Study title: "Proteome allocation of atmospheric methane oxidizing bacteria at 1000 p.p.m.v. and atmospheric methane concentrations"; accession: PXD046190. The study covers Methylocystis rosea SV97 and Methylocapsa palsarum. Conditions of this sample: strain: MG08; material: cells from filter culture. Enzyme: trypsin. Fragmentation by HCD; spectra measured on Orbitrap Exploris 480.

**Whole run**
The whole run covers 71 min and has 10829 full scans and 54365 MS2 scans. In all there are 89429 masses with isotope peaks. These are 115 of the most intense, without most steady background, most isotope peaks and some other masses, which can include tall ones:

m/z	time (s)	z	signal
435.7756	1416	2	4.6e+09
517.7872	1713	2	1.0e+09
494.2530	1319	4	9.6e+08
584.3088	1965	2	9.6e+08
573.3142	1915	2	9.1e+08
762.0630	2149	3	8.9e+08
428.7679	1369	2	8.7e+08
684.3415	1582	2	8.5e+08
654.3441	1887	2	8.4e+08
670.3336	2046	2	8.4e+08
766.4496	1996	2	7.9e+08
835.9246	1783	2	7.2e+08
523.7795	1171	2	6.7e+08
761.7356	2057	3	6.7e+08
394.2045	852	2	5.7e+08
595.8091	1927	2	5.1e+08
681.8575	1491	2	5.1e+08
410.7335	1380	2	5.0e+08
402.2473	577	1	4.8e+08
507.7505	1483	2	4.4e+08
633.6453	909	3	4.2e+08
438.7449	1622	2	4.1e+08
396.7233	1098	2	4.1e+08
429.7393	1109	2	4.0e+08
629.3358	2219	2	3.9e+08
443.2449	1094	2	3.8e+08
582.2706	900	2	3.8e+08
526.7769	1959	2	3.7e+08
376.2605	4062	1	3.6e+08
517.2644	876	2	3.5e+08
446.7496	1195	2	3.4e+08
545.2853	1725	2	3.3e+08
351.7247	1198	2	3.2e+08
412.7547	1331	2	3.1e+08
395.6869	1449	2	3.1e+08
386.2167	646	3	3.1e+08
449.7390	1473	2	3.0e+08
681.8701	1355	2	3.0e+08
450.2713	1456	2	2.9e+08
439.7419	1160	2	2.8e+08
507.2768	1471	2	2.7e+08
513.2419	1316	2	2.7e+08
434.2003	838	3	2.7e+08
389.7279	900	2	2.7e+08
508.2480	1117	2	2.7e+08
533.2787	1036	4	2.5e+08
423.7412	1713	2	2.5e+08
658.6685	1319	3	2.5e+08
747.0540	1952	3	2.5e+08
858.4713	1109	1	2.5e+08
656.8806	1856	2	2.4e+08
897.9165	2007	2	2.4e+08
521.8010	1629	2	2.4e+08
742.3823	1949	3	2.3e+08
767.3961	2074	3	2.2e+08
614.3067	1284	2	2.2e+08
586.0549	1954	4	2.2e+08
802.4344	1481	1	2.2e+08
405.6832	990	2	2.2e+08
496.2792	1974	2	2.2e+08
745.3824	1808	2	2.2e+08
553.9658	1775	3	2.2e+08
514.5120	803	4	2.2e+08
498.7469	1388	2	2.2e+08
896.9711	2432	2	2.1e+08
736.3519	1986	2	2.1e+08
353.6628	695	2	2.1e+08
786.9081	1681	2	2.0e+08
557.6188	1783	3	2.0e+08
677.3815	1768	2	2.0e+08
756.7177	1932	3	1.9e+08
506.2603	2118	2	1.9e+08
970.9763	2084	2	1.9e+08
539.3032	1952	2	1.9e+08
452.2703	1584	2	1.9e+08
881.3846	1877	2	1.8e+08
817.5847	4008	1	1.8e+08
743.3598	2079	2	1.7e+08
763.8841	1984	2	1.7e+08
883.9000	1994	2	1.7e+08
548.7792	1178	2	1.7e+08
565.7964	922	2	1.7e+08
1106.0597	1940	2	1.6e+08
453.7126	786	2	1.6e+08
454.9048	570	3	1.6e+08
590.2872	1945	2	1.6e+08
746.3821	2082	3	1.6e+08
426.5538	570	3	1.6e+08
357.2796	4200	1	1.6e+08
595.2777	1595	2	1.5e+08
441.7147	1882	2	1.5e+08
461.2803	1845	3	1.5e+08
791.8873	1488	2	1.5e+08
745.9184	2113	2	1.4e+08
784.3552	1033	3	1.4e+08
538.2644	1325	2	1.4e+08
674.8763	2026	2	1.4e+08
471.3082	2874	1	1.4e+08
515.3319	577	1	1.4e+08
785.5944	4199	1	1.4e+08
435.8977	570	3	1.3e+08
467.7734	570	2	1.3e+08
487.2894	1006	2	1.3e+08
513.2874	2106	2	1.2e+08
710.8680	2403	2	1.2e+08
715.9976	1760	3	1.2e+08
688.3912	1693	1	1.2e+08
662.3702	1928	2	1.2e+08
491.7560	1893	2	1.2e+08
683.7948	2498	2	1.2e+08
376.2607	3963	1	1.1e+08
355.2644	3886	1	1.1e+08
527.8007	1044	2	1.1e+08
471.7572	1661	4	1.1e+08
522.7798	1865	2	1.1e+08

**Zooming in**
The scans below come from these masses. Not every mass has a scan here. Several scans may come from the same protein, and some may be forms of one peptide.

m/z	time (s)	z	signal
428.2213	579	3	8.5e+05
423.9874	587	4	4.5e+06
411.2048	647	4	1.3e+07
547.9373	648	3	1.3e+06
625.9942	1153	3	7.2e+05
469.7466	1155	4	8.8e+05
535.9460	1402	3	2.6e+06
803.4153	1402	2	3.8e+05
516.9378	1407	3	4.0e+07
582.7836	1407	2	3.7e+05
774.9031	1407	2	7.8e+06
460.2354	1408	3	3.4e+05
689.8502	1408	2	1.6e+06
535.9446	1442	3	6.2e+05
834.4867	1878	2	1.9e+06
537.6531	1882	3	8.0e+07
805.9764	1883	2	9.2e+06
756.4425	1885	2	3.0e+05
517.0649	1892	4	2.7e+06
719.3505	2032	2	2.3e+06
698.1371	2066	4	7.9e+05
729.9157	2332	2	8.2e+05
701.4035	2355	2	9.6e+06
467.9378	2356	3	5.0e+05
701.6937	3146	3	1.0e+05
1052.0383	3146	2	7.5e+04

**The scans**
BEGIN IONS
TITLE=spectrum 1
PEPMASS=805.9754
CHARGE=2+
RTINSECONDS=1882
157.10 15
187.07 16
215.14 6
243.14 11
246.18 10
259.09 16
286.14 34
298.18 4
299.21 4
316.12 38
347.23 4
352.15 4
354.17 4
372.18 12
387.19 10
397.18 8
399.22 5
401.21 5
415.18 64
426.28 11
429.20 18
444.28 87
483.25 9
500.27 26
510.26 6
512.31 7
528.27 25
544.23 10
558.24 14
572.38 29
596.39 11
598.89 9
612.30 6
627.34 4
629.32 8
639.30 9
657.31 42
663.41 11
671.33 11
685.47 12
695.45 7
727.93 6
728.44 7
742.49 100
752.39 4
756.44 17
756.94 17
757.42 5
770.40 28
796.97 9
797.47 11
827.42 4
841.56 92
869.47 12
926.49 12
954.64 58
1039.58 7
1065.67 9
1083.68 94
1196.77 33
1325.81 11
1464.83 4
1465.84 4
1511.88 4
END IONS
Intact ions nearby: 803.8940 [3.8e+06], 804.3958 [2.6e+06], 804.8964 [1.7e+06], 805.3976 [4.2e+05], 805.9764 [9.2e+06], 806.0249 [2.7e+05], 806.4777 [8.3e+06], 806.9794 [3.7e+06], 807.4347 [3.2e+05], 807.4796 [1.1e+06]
Candidate: VGEEIEIVGLKPTVK
Est. probability: 99%
Also possible: none
From: Elongation factor Tu (tuf, A0A1I3YCY5)
Fragment ions: {"b2": 157.10, "internal GE": 187.07, "internal EI-CO": 215.14, "internal EI": 243.14, "y2": 246.18, "internal EE": 259.09, "b3": 286.14, "internal PTV": 298.18, "internal GLK": 299.21, "internal GEE": 316.12, "y3": 347.23, "internal EEI-H2O": 354.17, "internal EEI": 372.18, "a4": 387.19, "b4-H2O": 397.18, "internal EIVG": 399.22, "b4": 415.18, "y4-H2O": 426.28, "internal GEEI": 429.20, "y4": 444.28, "a5": 500.27, "b5-H2O": 510.26, "b5": 528.27, "y5": 572.38, "y11²⁺": 598.89, "a6": 629.32, "b6-H2O": 639.30, "b6": 657.31, "y12²⁺": 663.41, "y6": 685.47, "y13²⁺": 727.93, "y13²⁺ isotope": 728.44, "y7": 742.49, "b7-H2O": 752.39, "y14²⁺": 756.44, "y14²⁺ isotope": 756.94, "b7": 770.40, "prec-H2O²⁺": 796.97, "prec-H2O²⁺ isotope": 797.47, "y8": 841.56, "b8": 869.47, "b9": 926.49, "y9": 954.64, "b10": 1039.58, "y10-H2O": 1065.67, "y10": 1083.68, "y11": 1196.77, "y12": 1325.81, "b14": 1464.83, "b14 isotope": 1465.84, "y14": 1511.88}

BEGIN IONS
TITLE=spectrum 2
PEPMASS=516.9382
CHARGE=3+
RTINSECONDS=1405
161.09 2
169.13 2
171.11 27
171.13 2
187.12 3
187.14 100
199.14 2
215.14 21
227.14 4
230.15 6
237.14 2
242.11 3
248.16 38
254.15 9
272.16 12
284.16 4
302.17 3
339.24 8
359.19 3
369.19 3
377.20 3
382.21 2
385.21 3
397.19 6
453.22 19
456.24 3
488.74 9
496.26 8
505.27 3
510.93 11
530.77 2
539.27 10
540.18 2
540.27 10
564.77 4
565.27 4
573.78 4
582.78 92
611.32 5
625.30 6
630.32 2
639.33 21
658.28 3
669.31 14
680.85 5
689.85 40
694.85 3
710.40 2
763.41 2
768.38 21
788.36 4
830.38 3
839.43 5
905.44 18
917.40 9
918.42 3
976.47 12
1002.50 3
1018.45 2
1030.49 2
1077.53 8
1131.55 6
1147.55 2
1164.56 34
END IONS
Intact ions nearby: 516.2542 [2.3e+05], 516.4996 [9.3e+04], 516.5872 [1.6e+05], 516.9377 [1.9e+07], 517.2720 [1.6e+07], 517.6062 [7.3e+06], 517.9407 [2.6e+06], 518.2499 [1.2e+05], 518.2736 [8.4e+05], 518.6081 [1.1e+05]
Candidate: GITISTAHVEYETK
Est. probability: 99%
Also possible: none
From: Elongation factor Tu (tuf, A0A1I3YCY5)
Fragment ions: {"b2": 171.11, "internal IT-CO": 187.14, "internal IT": 215.14, "y2-H2O": 230.15, "internal HV": 237.14, "y2": 248.16, "b3-H2O": 254.15, "b3": 272.16, "internal TIS-H2O": 284.16, "internal TIS": 302.17, "y3-H2O": 359.19, "y3": 377.20, "b8-H2O²⁺": 382.21, "internal STAH": 397.19, "y7²⁺": 453.22, "y8²⁺": 488.74, "prec-H2O³⁺": 510.93, "y9²⁺": 539.27, "y4": 540.27, "y10-H2O²⁺": 573.78, "y10²⁺": 582.78, "y11-H2O²⁺": 630.32, "y11²⁺": 639.33, "y5": 669.31, "y12-H2O²⁺": 680.85, "y12²⁺": 689.85, "b8-H2O": 763.41, "y6": 768.38, "y7": 905.44, "y8": 976.47, "y9": 1077.53, "y10": 1164.56}

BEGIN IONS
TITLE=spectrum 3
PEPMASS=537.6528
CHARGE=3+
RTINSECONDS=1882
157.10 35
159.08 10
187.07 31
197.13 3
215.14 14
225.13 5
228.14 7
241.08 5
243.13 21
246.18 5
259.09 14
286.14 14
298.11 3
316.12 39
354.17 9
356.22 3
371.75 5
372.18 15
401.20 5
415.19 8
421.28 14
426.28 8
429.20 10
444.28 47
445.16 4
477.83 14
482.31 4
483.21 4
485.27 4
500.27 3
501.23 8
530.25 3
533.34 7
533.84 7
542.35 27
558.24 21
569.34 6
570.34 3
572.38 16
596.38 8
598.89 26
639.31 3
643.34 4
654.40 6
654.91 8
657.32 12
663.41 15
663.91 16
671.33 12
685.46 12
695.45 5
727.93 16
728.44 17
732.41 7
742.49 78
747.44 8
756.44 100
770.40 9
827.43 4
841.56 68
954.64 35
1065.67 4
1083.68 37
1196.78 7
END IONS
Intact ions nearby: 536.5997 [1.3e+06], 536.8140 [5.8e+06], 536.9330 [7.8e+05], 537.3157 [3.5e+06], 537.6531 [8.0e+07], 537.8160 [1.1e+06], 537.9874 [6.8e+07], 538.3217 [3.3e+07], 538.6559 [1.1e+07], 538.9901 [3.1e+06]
The same neutral mass as scan 1, in a different charge state and at about the same time. The peaks in common include that scan's y8, y9, y10, y11, y11²⁺, y12²⁺, y13²⁺ and y14²⁺.
Candidate: VGEEIEIVGLKPTVK
Est. probability: 99%
Also possible: none
From: Elongation factor Tu (tuf, A0A1I3YCY5)
Fragment ions: {"b2": 157.10, "internal GE-CO": 159.08, "internal GE": 187.07, "internal EI-CO": 215.14, "internal EI-H2O": 225.13, "internal EE-H2O": 241.08, "internal EI": 243.13, "y2": 246.18, "internal EE": 259.09, "b3": 286.14, "internal GEE-H2O": 298.11, "internal GEE": 316.12, "internal EEI-H2O": 354.17, "internal IEI": 356.22, "y7²⁺": 371.75, "internal EEI": 372.18, "b4": 415.19, "y8²⁺": 421.28, "y4-H2O": 426.28, "internal GEEI": 429.20, "y4": 444.28, "y9²⁺": 477.83, "internal EIEI": 485.27, "internal EEIE": 501.23, "y10-H2O²⁺": 533.34, "y10-H2O²⁺ isotope": 533.84, "y10²⁺": 542.35, "y5": 572.38, "y11²⁺": 598.89, "b6-H2O": 639.31, "y12-H2O²⁺": 654.40, "y12-NH3²⁺": 654.91, "b6": 657.32, "y12²⁺": 663.41, "y12²⁺ isotope": 663.91, "y6": 685.46, "y13²⁺": 727.93, "y13²⁺ isotope": 728.44, "y7": 742.49, "y14-H2O²⁺": 747.44, "y14²⁺": 756.44, "b7": 770.40, "y8": 841.56, "y9": 954.64, "y10-H2O": 1065.67, "y10": 1083.68, "y11": 1196.78}

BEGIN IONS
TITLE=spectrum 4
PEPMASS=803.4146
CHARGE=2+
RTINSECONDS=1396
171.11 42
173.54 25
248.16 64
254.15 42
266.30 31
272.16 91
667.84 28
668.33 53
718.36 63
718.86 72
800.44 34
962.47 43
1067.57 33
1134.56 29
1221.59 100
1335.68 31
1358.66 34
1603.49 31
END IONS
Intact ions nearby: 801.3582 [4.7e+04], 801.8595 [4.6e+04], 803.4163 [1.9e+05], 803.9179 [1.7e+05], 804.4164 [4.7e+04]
Candidate: GITISTAH[+57.0215]VEYETK
Est. probability: 15%
Also possible: GITISTAHVEYE[+57.0215]TK (confidence 10%); GITISTAHVE[+57.0215]YETK (confidence 10%); anything else (confidence 65%)
The fragments leave the site open.
From: Elongation factor Tu (tuf, A0A1I3YCY5), if the peptide is right
Fragment ions for the first candidate: {"b2": 171.11, "y2": 248.16, "b3-H2O": 254.15, "b3": 272.16, "y11²⁺": 667.84, "y12²⁺": 718.36, "y12²⁺ isotope": 718.86, "y7": 962.47, "y9": 1134.56, "y10": 1221.59, "b12": 1358.66}

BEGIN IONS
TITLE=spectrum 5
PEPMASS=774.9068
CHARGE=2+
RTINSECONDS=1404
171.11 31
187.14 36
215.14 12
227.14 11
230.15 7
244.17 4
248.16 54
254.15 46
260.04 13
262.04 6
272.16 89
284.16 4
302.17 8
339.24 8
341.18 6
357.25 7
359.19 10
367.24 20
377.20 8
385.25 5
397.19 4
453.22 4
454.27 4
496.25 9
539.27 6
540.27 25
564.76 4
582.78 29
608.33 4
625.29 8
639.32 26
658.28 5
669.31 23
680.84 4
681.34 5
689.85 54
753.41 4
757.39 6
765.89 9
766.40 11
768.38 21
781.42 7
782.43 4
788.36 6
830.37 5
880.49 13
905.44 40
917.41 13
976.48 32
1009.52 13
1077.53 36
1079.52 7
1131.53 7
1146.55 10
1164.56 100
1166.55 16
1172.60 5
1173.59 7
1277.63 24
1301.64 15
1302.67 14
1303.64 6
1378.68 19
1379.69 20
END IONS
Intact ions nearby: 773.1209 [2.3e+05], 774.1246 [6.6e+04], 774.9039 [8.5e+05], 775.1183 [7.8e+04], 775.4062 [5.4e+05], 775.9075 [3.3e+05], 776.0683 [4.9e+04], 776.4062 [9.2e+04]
The same neutral mass as scan 2, in a different charge state and at about the same time. Shared peaks include scan 2's y7²⁺, y8, y9, y9²⁺, y10, y10²⁺, y11²⁺ and y12²⁺.
Candidate: GITISTAHVEYETK
Est. probability: 99%
Also possible: none
From: Elongation factor Tu (tuf, A0A1I3YCY5)
Fragment ions: {"b2": 171.11, "internal IT-CO": 187.14, "internal IT": 215.14, "y2-H2O": 230.15, "a3": 244.17, "y2": 248.16, "b3-H2O": 254.15, "b3": 272.16, "internal TIS-H2O": 284.16, "internal TIS": 302.17, "a4": 357.25, "y3-H2O": 359.19, "b4-H2O": 367.24, "y3": 377.20, "b4": 385.25, "internal STAH": 397.19, "y7²⁺": 453.22, "b5-H2O": 454.27, "y9²⁺": 539.27, "y4": 540.27, "y10²⁺": 582.78, "y11²⁺": 639.32, "y5": 669.31, "y12-H2O²⁺": 680.84, "y12-NH3²⁺": 681.34, "y12²⁺": 689.85, "prec-H2O²⁺": 765.89, "prec-H2O²⁺ isotope": 766.40, "y6": 768.38, "b8": 781.42, "b9": 880.49, "y7": 905.44, "y8": 976.48, "b10": 1009.52, "y9": 1077.53, "y10-H2O": 1146.55, "y10": 1164.56, "b11": 1172.60, "b11 isotope": 1173.59, "y11": 1277.63, "b12": 1301.64, "y12": 1378.68, "y12 isotope": 1379.69}

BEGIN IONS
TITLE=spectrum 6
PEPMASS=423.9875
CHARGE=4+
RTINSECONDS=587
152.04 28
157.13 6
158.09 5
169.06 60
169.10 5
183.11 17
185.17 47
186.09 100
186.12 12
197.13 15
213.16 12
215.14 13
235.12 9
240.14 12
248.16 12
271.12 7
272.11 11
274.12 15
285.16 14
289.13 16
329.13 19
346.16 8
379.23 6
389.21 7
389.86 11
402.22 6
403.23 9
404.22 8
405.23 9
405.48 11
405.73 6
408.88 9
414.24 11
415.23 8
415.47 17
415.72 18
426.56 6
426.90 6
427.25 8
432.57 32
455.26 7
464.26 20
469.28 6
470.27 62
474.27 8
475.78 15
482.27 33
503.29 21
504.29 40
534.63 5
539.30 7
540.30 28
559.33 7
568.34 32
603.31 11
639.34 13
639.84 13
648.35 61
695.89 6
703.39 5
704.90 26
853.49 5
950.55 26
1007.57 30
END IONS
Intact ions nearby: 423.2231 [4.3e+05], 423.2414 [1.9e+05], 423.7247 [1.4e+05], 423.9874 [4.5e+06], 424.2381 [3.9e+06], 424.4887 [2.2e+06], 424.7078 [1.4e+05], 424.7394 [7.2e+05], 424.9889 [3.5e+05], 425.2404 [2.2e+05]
Candidate: GQVLC[+57.0215]KPGSVK[+57.0215]PHTK
Est. probability: 60%
Also possible: GQVLC[+57.0215]K[+57.0215]PGSVKPHTK (confidence 10%); anything else (confidence 30%)
The fragments leave the site open.
From: Elongation factor Tu (tuf, A0A1I3YCY5), if the peptide is right
Fragment ions for the first candidate: {"a2": 158.09, "b2-NH3": 169.06, "internal VL-CO": 185.17, "b2": 186.09, "internal VL": 213.16, "internal PH": 235.12, "y2": 248.16, "internal LC[+57.0215]": 274.12, "b3": 285.16, "internal C[+57.0215]K": 289.13, "y10³⁺": 379.23, "y7²⁺": 427.25, "y11³⁺": 432.57, "y4-H2O": 464.26, "y12³⁺": 470.27, "y4": 482.27, "y13³⁺": 503.29, "y9²⁺": 504.29, "y10-H2O²⁺": 559.33, "y10²⁺": 568.34, "y11-H2O²⁺": 639.34, "y11-NH3²⁺": 639.84, "y11²⁺": 648.35, "y12-H2O²⁺": 695.89, "y12²⁺": 704.90, "y7": 853.49, "y9": 1007.57}

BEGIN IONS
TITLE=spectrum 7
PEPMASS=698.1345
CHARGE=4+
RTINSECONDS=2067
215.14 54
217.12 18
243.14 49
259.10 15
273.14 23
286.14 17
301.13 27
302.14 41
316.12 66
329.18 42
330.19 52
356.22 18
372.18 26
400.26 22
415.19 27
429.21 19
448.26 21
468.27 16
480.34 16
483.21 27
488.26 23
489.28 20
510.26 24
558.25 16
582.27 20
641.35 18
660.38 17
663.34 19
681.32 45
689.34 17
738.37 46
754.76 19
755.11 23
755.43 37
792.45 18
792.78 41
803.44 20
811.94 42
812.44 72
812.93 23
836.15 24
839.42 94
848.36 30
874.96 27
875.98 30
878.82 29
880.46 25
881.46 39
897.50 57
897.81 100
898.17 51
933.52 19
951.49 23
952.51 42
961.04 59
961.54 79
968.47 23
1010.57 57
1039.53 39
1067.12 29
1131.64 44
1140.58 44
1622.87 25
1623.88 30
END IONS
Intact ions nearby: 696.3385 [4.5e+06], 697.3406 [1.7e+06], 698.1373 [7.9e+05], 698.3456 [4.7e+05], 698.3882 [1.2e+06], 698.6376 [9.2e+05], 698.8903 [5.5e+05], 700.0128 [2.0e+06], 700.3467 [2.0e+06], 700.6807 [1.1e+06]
Compared with scan 3, this peptide measures about 1178.57 Da heavier. Recurring here: scan 3's b3 and b4. Shifted by that mass, divided by the ion's charge: that scan's y4 to 1622.87 (y14 here), y7²⁺ to 961.04 (y17²⁺ here), y8²⁺ to 1010.57 (y18²⁺ here), y9²⁺ to 1067.12 (y19²⁺ here), y10²⁺ to 1131.64 (y20²⁺ here).
Candidate: VGEEIEIVGLKPTVK[+57.0215]TTVTGVEMFR
Est. probability: 70%
Also possible: anything else (confidence 30%)
From: Elongation factor Tu (tuf, A0A1I3YCY5), if the peptide is right
Fragment ions: {"b3": 286.14, "internal GEE": 316.12, "internal IEI": 356.22, "internal EEI": 372.18, "b4": 415.19, "b5-H2O": 510.26, "y4": 582.27, "y5-H2O": 663.34, "y6": 738.37, "y20³⁺": 754.76, "y21³⁺": 792.45, "y21³⁺ isotope": 792.78, "y14-NH3²⁺": 803.44, "y14²⁺": 811.94, "y14²⁺ isotope": 812.44, "y7": 839.42, "y15²⁺": 875.98, "y24³⁺": 897.50, "y17-NH3²⁺": 952.51, "y17²⁺": 961.04, "y17²⁺ isotope": 961.54, "y18²⁺": 1010.57, "y9": 1039.53, "y19²⁺": 1067.12, "y20²⁺": 1131.64, "y10": 1140.58, "y14": 1622.87, "y14 isotope": 1623.88}

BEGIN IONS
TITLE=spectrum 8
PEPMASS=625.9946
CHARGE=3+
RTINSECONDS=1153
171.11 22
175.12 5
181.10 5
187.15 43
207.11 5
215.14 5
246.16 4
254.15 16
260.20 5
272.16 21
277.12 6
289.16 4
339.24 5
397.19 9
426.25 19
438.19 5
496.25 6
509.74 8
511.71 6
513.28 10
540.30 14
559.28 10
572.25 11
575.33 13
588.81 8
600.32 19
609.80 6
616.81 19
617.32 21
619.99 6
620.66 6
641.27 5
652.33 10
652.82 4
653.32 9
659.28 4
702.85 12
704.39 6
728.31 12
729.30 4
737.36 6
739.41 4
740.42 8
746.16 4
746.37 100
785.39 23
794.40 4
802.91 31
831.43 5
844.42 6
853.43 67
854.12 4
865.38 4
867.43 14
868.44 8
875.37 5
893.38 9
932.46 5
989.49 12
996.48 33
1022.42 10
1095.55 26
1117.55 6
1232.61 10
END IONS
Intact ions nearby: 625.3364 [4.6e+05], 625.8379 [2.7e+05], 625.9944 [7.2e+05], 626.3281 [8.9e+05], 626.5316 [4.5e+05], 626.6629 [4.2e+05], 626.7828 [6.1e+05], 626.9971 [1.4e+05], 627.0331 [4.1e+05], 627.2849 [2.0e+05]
Compared with scan 5, this peptide measures about 327.16 Da heavier. Recurring here: that scan's b2 and b3. Moved by the same mass: that scan's y2 to 575.33 (y4 here), y4 to 867.43 (y6 here), y5 to 996.48 (y7 here), y6 to 1095.55 (y8 here), y7 to 1232.61 (y9 here).
Candidate: GITISTAHVEYETK[+57.0215]NR
Est. probability: 70%
Also possible: anything else (confidence 30%)
From: Elongation factor Tu (tuf, A0A1I3YCY5), if the peptide is right
Fragment ions: {"b2": 171.11, "y1": 175.12, "internal IT-CO": 187.15, "internal IT": 215.14, "b3-H2O": 254.15, "b3": 272.16, "y2": 289.16, "internal STAH": 397.19, "y4": 575.33, "y9²⁺": 616.81, "y9²⁺ isotope": 617.32, "prec-H2O³⁺": 619.99, "y10²⁺": 652.33, "y11²⁺": 702.85, "y12-H2O²⁺": 737.36, "y12²⁺": 746.37, "b14-H2O²⁺": 785.39, "b14²⁺": 794.40, "y13²⁺": 802.91, "y14-H2O²⁺": 844.42, "y14²⁺": 853.43, "y6": 867.43, "y7": 996.48, "y8": 1095.55, "y9": 1232.61}

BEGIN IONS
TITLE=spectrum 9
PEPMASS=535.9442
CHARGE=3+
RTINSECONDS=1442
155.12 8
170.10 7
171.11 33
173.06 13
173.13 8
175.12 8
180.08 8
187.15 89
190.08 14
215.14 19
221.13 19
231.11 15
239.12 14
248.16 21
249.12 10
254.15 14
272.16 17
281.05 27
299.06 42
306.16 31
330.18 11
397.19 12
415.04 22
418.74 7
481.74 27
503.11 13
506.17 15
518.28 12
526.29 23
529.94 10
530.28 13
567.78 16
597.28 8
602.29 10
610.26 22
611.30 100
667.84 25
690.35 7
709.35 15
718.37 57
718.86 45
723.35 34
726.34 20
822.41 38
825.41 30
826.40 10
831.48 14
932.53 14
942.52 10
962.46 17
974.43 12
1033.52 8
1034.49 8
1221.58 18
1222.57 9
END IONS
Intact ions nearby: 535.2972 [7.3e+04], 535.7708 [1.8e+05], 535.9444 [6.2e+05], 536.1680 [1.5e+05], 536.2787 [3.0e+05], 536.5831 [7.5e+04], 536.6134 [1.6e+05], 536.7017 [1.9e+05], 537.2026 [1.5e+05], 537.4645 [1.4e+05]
Candidate: GITISTAHVE[+57.0215]YETK
Est. probability: 40%
Also possible: GITISTAHVEYE[+57.0215]TK (confidence 30%); anything else (confidence 30%)
The fragments leave the site open.
From: Elongation factor Tu (tuf, A0A1I3YCY5), if the peptide is right
Fragment ions for the first candidate: {"b2": 171.11, "y2": 248.16, "b3-H2O": 254.15, "b3": 272.16, "internal STAH": 397.19, "y7²⁺": 481.74, "prec-H2O³⁺": 529.94, "prec-H2O³⁺ isotope": 530.28, "y9²⁺": 567.78, "y10-H2O²⁺": 602.29, "y10²⁺": 611.30, "y11²⁺": 667.84, "y12-H2O²⁺": 709.35, "y12²⁺": 718.37, "y5": 726.34, "y6": 825.41, "y7": 962.46, "y10": 1221.58}

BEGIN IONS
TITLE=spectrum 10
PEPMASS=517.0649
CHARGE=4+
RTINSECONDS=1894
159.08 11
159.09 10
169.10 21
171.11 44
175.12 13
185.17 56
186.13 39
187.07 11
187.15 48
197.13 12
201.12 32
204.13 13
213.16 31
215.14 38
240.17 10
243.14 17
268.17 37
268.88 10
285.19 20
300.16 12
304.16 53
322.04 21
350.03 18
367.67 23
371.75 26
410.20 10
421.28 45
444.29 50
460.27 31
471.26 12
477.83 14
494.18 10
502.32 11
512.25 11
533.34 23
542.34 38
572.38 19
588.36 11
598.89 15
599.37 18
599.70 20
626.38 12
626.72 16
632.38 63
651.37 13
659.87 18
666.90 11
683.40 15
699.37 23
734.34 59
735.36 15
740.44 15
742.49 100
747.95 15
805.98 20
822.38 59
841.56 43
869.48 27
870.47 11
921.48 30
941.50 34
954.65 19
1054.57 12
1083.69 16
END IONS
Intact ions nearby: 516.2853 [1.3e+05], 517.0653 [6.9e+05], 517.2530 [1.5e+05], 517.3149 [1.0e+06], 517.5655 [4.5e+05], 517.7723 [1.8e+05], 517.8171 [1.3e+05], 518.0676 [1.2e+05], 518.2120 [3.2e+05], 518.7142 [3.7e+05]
Against scan 3, this peptide measures about 454.29 Da heavier. Recurring here: that scan's y7²⁺, y8, y8²⁺, y9, y9²⁺, y10, y10²⁺ and y11²⁺. Moved by the same mass: that scan's b3 to 740.44 (b7 here), b4 to 869.48 (b8 here).
Candidate: GIVK[+57.0215]VGEEIEIVGLKPTVK
Est. probability: 55%
Also possible: GIVKVGE[+57.0215]EIEIVGLKPTVK (confidence 10%); anything else (confidence 35%)
The fragments leave the site open.
From: Elongation factor Tu (tuf, A0A1I3YCY5), if the peptide is right
Fragment ions for the first candidate: {"b2": 171.11, "y7²⁺": 371.75, "y8²⁺": 421.28, "y4": 444.29, "y9²⁺": 477.83, "y10-H2O²⁺": 533.34, "y10²⁺": 542.34, "y5": 572.38, "y11²⁺": 598.89, "y17³⁺": 632.38, "b7": 740.44, "y7": 742.49, "y15²⁺": 805.98, "y8": 841.56, "b8": 869.48, "y9": 954.65, "y10": 1083.69}

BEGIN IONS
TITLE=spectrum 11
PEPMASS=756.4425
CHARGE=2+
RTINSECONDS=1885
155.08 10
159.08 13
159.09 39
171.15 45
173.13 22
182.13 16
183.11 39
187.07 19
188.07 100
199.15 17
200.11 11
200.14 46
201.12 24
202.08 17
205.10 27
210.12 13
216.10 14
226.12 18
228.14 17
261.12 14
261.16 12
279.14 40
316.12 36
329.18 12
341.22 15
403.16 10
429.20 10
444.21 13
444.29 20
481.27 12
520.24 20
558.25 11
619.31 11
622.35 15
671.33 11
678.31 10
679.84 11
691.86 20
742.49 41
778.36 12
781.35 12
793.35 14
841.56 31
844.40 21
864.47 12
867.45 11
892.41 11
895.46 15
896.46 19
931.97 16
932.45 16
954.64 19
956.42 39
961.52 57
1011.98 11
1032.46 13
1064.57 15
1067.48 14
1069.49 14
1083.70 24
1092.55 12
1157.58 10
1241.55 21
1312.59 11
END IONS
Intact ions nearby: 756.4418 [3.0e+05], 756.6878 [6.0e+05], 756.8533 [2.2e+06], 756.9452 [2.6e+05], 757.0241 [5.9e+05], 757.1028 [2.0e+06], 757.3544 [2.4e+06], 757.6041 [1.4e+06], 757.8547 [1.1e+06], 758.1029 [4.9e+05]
Relative to scan 1, this peptide measures about 99.07 Da lighter. Recurring here: that scan's y4, y7, y8 and y9. Moved by the same mass: that scan's b3 to 187.07 (b2 here), b4 to 316.12 (b3 here), b5 to 429.20 (b4 here), b6 to 558.25 (b5 here), b7 to 671.33 (b6 here).
Candidate: GEEIEIVGLKPTVK
Est. probability: 99%
Also possible: none
From: Elongation factor Tu (tuf, A0A1I3YCY5)
Fragment ions: {"a2": 159.08, "b2": 187.07, "b3": 316.12, "b4": 429.20, "y4": 444.29, "b5": 558.25, "b6": 671.33, "y7": 742.49, "y8": 841.56, "y9": 954.64}

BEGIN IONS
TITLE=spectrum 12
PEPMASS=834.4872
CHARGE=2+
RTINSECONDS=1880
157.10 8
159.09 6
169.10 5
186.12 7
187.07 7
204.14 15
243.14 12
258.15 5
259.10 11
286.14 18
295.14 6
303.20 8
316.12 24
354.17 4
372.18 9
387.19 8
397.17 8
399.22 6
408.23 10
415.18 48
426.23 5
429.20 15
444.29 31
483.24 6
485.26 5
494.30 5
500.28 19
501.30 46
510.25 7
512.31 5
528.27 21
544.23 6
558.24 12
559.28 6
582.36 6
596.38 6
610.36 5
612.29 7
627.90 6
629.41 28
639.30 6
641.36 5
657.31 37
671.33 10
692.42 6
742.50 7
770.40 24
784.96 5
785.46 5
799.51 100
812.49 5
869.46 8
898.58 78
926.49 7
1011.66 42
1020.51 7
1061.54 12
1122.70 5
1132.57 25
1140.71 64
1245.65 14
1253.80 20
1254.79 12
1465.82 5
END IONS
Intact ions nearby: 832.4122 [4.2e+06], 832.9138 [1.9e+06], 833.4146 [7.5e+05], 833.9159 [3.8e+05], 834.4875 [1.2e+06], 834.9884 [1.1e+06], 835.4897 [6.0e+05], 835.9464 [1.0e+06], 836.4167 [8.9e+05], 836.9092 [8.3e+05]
Candidate: not identified

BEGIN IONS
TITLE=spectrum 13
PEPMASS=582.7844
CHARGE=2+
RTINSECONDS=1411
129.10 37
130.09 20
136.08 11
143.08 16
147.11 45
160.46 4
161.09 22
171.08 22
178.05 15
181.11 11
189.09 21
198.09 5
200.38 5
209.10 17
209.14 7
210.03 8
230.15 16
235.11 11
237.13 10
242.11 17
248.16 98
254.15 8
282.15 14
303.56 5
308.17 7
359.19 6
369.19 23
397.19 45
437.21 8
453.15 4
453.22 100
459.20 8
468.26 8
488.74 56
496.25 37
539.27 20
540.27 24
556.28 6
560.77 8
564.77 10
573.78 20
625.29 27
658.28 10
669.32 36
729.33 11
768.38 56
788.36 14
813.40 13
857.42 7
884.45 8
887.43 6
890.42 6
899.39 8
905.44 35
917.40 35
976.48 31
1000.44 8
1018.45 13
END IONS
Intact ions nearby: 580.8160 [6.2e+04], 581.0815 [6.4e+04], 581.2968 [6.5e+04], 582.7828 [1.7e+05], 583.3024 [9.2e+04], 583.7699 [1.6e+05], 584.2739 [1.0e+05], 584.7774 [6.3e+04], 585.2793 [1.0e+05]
Relative to scan 2, this peptide measures about 384.24 Da lighter. The two peak together, so the shorter may have broken off the longer in the ion source. The peaks in common include that scan's y4, y5, y6, y7, y7²⁺, y8, y8²⁺ and y9²⁺.
Candidate: STAHVEYETK
Est. probability: 99%
Also possible: none
From: Elongation factor Tu (tuf, A0A1I3YCY5)
Fragment ions: {"y1-H2O": 129.10, "y1-NH3": 130.09, "imm Y": 136.08, "y1": 147.11, "a2": 161.09, "b2-H2O": 171.08, "internal AH-CO": 181.11, "b2": 189.09, "internal AH": 209.10, "internal HV-CO": 209.14, "y2-H2O": 230.15, "internal HV": 237.13, "b3-H2O": 242.11, "y2": 248.16, "internal AHV": 308.17, "y3-H2O": 359.19, "a4": 369.19, "b4": 397.19, "internal AHVE": 437.21, "y7²⁺": 453.22, "b8²⁺": 459.20, "y8²⁺": 488.74, "b5": 496.25, "y9²⁺": 539.27, "y4": 540.27, "prec-H2O²⁺": 573.78, "b6": 625.29, "y5": 669.32, "y6": 768.38, "b7": 788.36, "y7-H2O": 887.43, "b8-H2O": 899.39, "y7": 905.44, "b8": 917.40, "y8": 976.48, "b9-H2O": 1000.44, "b9": 1018.45}

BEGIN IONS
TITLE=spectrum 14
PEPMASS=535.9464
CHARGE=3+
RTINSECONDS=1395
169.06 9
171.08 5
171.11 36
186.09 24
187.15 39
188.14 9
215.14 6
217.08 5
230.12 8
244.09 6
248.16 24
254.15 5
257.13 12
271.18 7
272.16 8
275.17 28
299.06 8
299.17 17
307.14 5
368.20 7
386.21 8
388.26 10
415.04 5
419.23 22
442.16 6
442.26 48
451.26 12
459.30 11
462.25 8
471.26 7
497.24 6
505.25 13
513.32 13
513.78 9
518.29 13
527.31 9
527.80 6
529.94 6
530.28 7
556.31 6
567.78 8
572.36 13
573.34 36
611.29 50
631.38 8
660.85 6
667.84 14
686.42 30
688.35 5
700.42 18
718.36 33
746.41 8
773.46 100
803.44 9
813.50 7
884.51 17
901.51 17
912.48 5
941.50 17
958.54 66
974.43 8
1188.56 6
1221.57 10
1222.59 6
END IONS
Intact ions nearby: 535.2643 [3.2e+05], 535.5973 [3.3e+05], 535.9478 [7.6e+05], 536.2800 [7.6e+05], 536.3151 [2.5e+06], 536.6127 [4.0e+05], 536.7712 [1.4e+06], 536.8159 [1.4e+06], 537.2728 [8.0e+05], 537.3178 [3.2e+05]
Candidate: GITISTAH[+57.0215]VEYETK
Est. probability: 15%
Also possible: GITISTAHVE[+57.0215]YETK (confidence 15%); GITISTAHVEYE[+57.0215]TK (confidence 10%); anything else (confidence 60%)
The fragments leave the site open.
From: Elongation factor Tu (tuf, A0A1I3YCY5), if the peptide is right
Fragment ions for the first candidate: {"b2": 171.11, "y2": 248.16, "b3-H2O": 254.15, "b3": 272.16, "prec-H2O³⁺": 529.94, "prec-H2O³⁺ isotope": 530.28, "y9²⁺": 567.78, "y10²⁺": 611.29, "y11²⁺": 667.84, "y12²⁺": 718.36}

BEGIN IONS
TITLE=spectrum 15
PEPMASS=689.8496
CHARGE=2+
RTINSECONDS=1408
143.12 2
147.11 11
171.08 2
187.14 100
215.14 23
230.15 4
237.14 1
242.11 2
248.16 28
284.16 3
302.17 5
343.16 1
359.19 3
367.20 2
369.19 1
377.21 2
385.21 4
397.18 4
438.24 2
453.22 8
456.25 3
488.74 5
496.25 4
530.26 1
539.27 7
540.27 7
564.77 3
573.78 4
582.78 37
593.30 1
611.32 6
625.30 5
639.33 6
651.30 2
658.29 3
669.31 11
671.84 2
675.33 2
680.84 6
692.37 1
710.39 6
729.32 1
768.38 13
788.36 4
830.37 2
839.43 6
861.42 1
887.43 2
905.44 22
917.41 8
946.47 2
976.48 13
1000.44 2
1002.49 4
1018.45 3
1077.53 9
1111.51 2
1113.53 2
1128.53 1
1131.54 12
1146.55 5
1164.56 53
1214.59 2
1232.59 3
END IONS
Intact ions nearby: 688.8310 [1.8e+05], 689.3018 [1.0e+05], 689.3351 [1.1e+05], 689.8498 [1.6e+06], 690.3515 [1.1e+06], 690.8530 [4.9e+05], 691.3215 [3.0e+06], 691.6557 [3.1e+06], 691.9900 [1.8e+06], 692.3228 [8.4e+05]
Relative to scan 2, the neutral mass is about 170.11 Da lighter. The two peak together, so the shorter may have broken off the longer in the ion source. Shared peaks include that scan's y7²⁺, y8, y8²⁺, y9, y9²⁺, y10, y10²⁺ and y11²⁺.
Candidate: TISTAHVEYETK
Est. probability: 99%
Also possible: none
From: Elongation factor Tu (tuf, A0A1I3YCY5)
Fragment ions: {"y1": 147.11, "a2": 187.14, "b2": 215.14, "y2-H2O": 230.15, "internal HV": 237.14, "y2": 248.16, "b3-H2O": 284.16, "b3": 302.17, "y3-H2O": 359.19, "y3": 377.21, "b4-H2O": 385.21, "internal STAH": 397.18, "y7²⁺": 453.22, "b5-H2O": 456.25, "y8²⁺": 488.74, "y9-H2O²⁺": 530.26, "y9²⁺": 539.27, "y4": 540.27, "y10-H2O²⁺": 573.78, "y10²⁺": 582.78, "b6-H2O": 593.30, "b6": 611.32, "y11²⁺": 639.33, "y5-H2O": 651.30, "y5": 669.31, "prec-H2O²⁺": 680.84, "b7-H2O": 692.37, "b7": 710.39, "y6": 768.38, "b8": 839.43, "y7-H2O": 887.43, "y7": 905.44, "y8": 976.48, "b9": 1002.49, "y9": 1077.53, "b10-H2O": 1113.53, "b10": 1131.54, "y10-H2O": 1146.55, "y10": 1164.56, "b11": 1232.59}

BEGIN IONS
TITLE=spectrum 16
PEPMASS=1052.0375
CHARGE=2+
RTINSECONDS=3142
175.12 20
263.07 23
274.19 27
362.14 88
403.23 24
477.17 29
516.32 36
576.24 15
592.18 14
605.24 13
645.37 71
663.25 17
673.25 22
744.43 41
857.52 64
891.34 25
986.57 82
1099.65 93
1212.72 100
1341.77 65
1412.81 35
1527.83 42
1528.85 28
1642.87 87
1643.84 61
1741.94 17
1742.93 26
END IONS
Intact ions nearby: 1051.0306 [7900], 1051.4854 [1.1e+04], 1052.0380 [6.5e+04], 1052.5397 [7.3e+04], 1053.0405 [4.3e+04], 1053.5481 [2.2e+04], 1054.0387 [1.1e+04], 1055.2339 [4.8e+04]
Candidate: VDM[+15.9949]VDDAELLELVELEVR
Est. probability: 99%
Also possible: none
From: Elongation factor Tu (tuf, A0A1I3YCY5)
Fragment ions: {"y1": 175.12, "internal DM[+15.9949]": 263.07, "y2": 274.19, "b3": 362.14, "y3": 403.23, "internal DM[+15.9949]VD": 477.17, "y4": 516.32, "b5": 576.24, "y5": 645.37, "b6-H2O": 673.25, "y6": 744.43, "y7": 857.52, "b8": 891.34, "y8": 986.57, "y9": 1099.65, "y10": 1212.72, "y11": 1341.77, "y12": 1412.81, "y13": 1527.83, "y14": 1642.87, "y15": 1741.94, "y15 isotope": 1742.93}

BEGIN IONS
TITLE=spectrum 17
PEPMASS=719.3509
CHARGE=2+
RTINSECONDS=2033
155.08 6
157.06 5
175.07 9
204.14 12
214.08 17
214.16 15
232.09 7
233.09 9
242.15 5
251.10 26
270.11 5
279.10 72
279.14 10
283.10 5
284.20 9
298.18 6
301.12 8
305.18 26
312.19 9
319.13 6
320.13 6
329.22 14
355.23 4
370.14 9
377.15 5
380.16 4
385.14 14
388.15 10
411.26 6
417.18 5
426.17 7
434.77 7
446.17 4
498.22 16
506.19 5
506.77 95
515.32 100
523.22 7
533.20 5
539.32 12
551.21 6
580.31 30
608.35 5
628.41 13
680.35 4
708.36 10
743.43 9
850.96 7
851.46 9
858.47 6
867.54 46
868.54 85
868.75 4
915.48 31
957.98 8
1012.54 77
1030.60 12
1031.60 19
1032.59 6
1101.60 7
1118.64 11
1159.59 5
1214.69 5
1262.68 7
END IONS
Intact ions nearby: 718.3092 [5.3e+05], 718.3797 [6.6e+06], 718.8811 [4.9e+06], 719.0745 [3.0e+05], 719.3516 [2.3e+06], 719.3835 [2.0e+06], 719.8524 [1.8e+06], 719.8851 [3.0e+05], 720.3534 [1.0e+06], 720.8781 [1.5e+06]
Candidate: unknown

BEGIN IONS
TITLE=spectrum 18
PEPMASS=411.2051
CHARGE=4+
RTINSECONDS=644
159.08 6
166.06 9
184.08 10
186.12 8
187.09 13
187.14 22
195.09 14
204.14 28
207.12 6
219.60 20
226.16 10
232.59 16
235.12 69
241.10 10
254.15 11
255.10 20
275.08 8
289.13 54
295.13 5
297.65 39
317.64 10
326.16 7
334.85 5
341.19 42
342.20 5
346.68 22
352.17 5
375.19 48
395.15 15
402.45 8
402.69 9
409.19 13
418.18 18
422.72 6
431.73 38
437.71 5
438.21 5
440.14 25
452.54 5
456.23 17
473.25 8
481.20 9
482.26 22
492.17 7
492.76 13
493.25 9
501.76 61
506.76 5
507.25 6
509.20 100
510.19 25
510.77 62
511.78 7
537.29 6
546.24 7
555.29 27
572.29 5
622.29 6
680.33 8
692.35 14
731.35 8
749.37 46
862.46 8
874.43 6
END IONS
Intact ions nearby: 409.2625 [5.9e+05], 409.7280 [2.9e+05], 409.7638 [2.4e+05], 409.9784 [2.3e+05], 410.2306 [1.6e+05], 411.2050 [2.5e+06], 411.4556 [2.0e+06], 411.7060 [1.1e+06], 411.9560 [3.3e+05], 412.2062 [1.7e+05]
Candidate: PHC[+57.0215]NIGTIGHVDHGK
Est. probability: 99%
Also possible: none
From: Elongation factor Tu (tuf, A0A1I3YCY5)
Fragment ions: {"internal GT": 159.08, "y2-H2O": 186.12, "internal GH": 195.09, "y2": 204.14, "a2": 207.12, "b2": 235.12, "b4²⁺": 255.10, "internal C[+57.0215]N": 275.08, "y3": 341.19, "y6²⁺": 346.68, "internal HVD": 352.17, "y7²⁺": 375.19, "b3": 395.15, "y8-H2O²⁺": 422.72, "y8²⁺": 431.73, "y4-H2O": 438.21, "y4": 456.23, "y9-H2O²⁺": 473.25, "a4": 481.20, "y9²⁺": 482.26, "b4-NH3": 492.17, "y10-H2O²⁺": 501.76, "b4": 509.20, "y10²⁺": 510.77, "y5-H2O": 537.29, "y5": 555.29, "b5": 622.29, "y6": 692.35, "y7-H2O": 731.35, "y7": 749.37, "y8": 862.46}

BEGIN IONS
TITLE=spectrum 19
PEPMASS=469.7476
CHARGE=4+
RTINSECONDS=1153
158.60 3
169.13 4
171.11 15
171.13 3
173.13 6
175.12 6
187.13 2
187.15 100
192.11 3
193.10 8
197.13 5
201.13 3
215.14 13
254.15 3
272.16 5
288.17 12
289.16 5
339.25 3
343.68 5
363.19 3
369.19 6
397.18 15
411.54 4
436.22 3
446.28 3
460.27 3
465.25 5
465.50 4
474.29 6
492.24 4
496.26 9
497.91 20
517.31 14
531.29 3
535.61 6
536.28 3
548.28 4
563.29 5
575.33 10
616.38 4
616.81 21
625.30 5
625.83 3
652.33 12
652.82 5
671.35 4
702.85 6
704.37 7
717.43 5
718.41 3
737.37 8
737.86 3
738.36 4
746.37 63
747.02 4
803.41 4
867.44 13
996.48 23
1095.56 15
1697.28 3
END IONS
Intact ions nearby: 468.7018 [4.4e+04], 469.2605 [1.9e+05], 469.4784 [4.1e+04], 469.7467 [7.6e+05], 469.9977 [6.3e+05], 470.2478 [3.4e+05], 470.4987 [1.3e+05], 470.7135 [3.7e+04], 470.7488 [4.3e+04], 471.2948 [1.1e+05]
Compared with scan 5, this peptide measures about 327.16 Da heavier. The peaks in common include scan 5's b2 and b3. Shifted by that mass: scan 5's y2 to 575.33 (y4 here), y3 to 704.37 (y5 here), y4 to 867.44 (y6 here), y5 to 996.48 (y7 here), y6 to 1095.56 (y8 here).
Candidate: GITISTAHVEYETK[+57.0215]NR
Est. probability: 90%
Also possible: none
From: Elongation factor Tu (tuf, A0A1I3YCY5)
Fragment ions: {"b2": 171.11, "internal IS-CO": 173.13, "y1": 175.12, "internal IT-CO": 187.15, "internal IT-H2O": 197.13, "internal IS": 201.13, "internal IT": 215.14, "b3-H2O": 254.15, "b3": 272.16, "y4²⁺": 288.17, "y2": 289.16, "y5-H2O²⁺": 343.68, "y9³⁺": 411.54, "prec-H2O⁴⁺": 465.25, "prec-H2O⁴⁺ isotope": 465.50, "y3": 474.29, "y12³⁺": 497.91, "y13³⁺": 535.61, "y8²⁺": 548.28, "y4": 575.33, "y9²⁺": 616.81, "y10²⁺": 652.33, "y11²⁺": 702.85, "y5": 704.37, "y12-H2O²⁺": 737.37, "y12-NH3²⁺": 737.86, "y12-NH3²⁺ isotope": 738.36, "y12²⁺": 746.37, "y6": 867.44, "y7": 996.48, "y8": 1095.56}

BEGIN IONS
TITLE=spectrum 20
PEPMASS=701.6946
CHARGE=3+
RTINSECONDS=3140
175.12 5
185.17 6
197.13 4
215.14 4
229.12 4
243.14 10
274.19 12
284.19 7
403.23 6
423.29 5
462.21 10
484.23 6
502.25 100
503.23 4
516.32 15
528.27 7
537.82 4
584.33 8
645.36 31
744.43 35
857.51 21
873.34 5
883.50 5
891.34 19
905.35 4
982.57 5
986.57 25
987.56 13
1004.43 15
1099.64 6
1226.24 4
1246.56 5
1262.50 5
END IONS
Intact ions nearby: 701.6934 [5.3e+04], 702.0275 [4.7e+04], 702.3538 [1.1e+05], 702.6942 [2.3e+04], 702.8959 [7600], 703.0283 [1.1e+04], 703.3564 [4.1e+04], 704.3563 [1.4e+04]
Same neutral mass as scan 16, at another charge and at about the same time. Shared peaks include scan 16's y1, y2, y3, y4, y5, y6, y7 and y9.
Candidate: VDM[+15.9949]VDDAELLELVELEVR
Est. probability: 99%
Also possible: none
From: Elongation factor Tu (tuf, A0A1I3YCY5)
Fragment ions: {"y1": 175.12, "internal EL-CO": 215.14, "internal VE": 229.12, "internal EL": 243.14, "y2": 274.19, "y3": 403.23, "y4": 516.32, "y5": 645.36, "y6": 744.43, "y7": 857.51, "b8-H2O": 873.34, "b8": 891.34, "b9": 1004.43, "y9": 1099.64, "b11": 1246.56}

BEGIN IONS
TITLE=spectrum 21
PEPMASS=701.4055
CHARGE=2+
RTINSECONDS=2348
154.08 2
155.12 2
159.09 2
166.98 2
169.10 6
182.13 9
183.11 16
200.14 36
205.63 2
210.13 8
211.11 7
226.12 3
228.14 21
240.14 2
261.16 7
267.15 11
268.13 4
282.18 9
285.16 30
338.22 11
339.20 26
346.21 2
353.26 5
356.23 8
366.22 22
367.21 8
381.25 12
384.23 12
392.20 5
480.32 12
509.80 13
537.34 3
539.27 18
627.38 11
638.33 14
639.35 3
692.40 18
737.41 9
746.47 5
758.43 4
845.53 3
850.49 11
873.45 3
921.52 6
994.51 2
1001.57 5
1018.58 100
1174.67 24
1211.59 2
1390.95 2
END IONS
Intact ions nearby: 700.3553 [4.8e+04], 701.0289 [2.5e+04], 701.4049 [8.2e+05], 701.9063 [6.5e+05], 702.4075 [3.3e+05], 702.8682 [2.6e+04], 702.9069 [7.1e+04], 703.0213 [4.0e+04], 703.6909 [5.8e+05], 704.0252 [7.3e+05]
Candidate: QVGVPALVVFMNK
Est. probability: 99%
Also possible: none
From: Elongation factor Tu (tuf, A0A1I3YCY5)
Fragment ions: {"internal PA": 169.10, "a2": 200.14, "b2-H2O": 210.13, "b2-NH3": 211.11, "b2": 228.14, "y2": 261.16, "b3-H2O": 267.15, "b3-NH3": 268.13, "internal PAL": 282.18, "b3": 285.16, "internal VVF": 346.21, "a4": 356.23, "b4-H2O": 366.22, "b4-NH3": 367.21, "internal VPAL": 381.25, "b4": 384.23, "y3": 392.20, "internal PALVV": 480.32, "y9²⁺": 509.80, "y4": 539.27, "y5": 638.33, "prec-H2O²⁺": 692.40, "y6": 737.41, "b8-H2O": 746.47, "b9-H2O": 845.53, "y7": 850.49, "y8": 921.52, "y9-NH3": 1001.57, "y9": 1018.58, "y11": 1174.67}

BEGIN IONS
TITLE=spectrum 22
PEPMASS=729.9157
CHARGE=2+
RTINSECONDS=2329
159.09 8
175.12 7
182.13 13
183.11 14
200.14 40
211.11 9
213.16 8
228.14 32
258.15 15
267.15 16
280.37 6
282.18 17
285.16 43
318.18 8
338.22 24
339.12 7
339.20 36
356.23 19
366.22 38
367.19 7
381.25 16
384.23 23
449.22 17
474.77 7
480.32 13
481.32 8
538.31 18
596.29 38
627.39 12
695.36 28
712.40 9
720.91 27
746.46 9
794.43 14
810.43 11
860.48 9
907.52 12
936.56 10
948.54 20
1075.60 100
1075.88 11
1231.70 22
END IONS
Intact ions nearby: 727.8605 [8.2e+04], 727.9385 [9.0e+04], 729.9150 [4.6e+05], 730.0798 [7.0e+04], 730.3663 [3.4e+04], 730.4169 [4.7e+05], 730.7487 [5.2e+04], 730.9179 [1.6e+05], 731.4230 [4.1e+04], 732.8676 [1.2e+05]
Candidate: QVGVPALVVFM[+57.0215]NK
Est. probability: 40%
Also possible: QVGVPALVVFMNK[+57.0215] (confidence 25%); anything else (confidence 35%)
The fragments leave the site open.
From: Elongation factor Tu (tuf, A0A1I3YCY5), if the peptide is right
Fragment ions for the first candidate: {"a2": 200.14, "b2-NH3": 211.11, "internal LV": 213.16, "b2": 228.14, "b3-H2O": 267.15, "internal PAL": 282.18, "b3": 285.16, "a4": 356.23, "b4-H2O": 366.22, "b4-NH3": 367.19, "internal VPAL": 381.25, "b4": 384.23, "y3": 449.22, "internal PALVV": 480.32, "y9²⁺": 538.31, "y4": 596.29, "internal PALVVF": 627.39, "y5": 695.36, "prec-H2O²⁺": 720.91, "b8-H2O": 746.46, "y6": 794.43, "y7": 907.52, "y9": 1075.60, "y11": 1231.70}

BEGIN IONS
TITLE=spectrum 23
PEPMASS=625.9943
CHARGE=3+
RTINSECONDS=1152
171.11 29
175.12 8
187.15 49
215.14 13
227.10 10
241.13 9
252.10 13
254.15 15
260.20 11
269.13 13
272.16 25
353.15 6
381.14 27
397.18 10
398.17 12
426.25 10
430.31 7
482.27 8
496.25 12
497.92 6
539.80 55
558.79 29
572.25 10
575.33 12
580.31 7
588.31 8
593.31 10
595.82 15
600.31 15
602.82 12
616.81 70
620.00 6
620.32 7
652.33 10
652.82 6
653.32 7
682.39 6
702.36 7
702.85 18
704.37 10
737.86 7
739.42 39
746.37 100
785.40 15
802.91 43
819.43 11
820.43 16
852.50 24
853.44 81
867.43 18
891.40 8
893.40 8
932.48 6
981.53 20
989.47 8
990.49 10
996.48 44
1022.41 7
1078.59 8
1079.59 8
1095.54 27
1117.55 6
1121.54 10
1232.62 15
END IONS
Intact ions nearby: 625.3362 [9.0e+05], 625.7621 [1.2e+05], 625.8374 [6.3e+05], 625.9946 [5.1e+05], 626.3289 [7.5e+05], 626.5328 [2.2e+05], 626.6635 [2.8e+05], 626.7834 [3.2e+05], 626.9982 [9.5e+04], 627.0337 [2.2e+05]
The same neutral mass as scan 19, in a different charge state and at about the same time. Shared peaks include that scan's y5, y6, y7, y8, y9²⁺, y10²⁺, y11²⁺ and y12²⁺.
Candidate: GITISTAHVEYETK[+57.0215]NR
Est. probability: 70%
Also possible: anything else (confidence 30%)
From: Elongation factor Tu (tuf, A0A1I3YCY5), if the peptide is right
Fragment ions: {"b2": 171.11, "y1": 175.12, "internal IT-CO": 187.15, "internal IT": 215.14, "b3-H2O": 254.15, "b3": 272.16, "y4": 575.33, "y9²⁺": 616.81, "prec-H2O³⁺": 620.00, "prec-NH3³⁺": 620.32, "y10²⁺": 652.33, "y11²⁺": 702.85, "y5": 704.37, "y12-NH3²⁺": 737.86, "y12²⁺": 746.37, "b14-H2O²⁺": 785.40, "y13²⁺": 802.91, "y14²⁺": 853.44, "y6": 867.43, "y7": 996.48, "y8": 1095.54, "y9": 1232.62}

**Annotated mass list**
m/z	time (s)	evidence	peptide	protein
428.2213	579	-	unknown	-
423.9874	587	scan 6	GQVLC[+57.0215]KPGSVK[+57.0215]PHTK (uncertain)	tuf, if the peptide is right
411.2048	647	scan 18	PHC[+57.0215]NIGTIGHVDHGK	tuf
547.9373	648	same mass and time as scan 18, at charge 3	PHC[+57.0215]NIGTIGHVDHGK	tuf
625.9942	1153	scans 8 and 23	GITISTAHVEYETK[+57.0215]NR (uncertain)	tuf, if the peptide is right
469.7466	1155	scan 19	GITISTAHVEYETK[+57.0215]NR	tuf
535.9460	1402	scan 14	GITISTAH[+57.0215]VEYETK (only a guess)	tuf, if the peptide is right
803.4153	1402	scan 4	GITISTAH[+57.0215]VEYETK (only a guess)	tuf, if the peptide is right
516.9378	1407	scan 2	GITISTAHVEYETK	tuf
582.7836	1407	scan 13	STAHVEYETK	tuf
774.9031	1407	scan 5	GITISTAHVEYETK	tuf
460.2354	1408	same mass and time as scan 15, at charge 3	TISTAHVEYETK	tuf
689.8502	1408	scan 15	TISTAHVEYETK	tuf
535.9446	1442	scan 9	GITISTAHVE[+57.0215]YETK (only a guess)	tuf, if the peptide is right
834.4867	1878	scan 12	unknown	-
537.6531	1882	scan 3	VGEEIEIVGLKPTVK	tuf
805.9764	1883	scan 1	VGEEIEIVGLKPTVK	tuf
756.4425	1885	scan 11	GEEIEIVGLKPTVK	tuf
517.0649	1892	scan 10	GIVK[+57.0215]VGEEIEIVGLKPTVK (uncertain)	tuf, if the peptide is right
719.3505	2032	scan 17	unknown	-
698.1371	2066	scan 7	VGEEIEIVGLKPTVK[+57.0215]TTVTGVEMFR (uncertain)	tuf, if the peptide is right
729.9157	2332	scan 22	QVGVPALVVFM[+57.0215]NK (only a guess)	tuf, if the peptide is right
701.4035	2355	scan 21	QVGVPALVVFMNK	tuf
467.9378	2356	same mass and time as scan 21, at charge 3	QVGVPALVVFMNK	tuf
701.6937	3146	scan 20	VDM[+15.9949]VDDAELLELVELEVR	tuf
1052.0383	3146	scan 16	VDM[+15.9949]VDDAELLELVELEVR	tuf

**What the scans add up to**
- Scans 1, 2, 3, 5, 11, 13, 15, 16, 18, 19, 20 and 21: 9 peptides of Elongation factor Tu (tuf, A0A1I3YCY5). These scans cover residues 11-25, 60-75, 125-155 and 241-255 of its 396 residues. Scans 4, 6, 7, 8, 9, 10, 14, 22 and 23 may belong here too.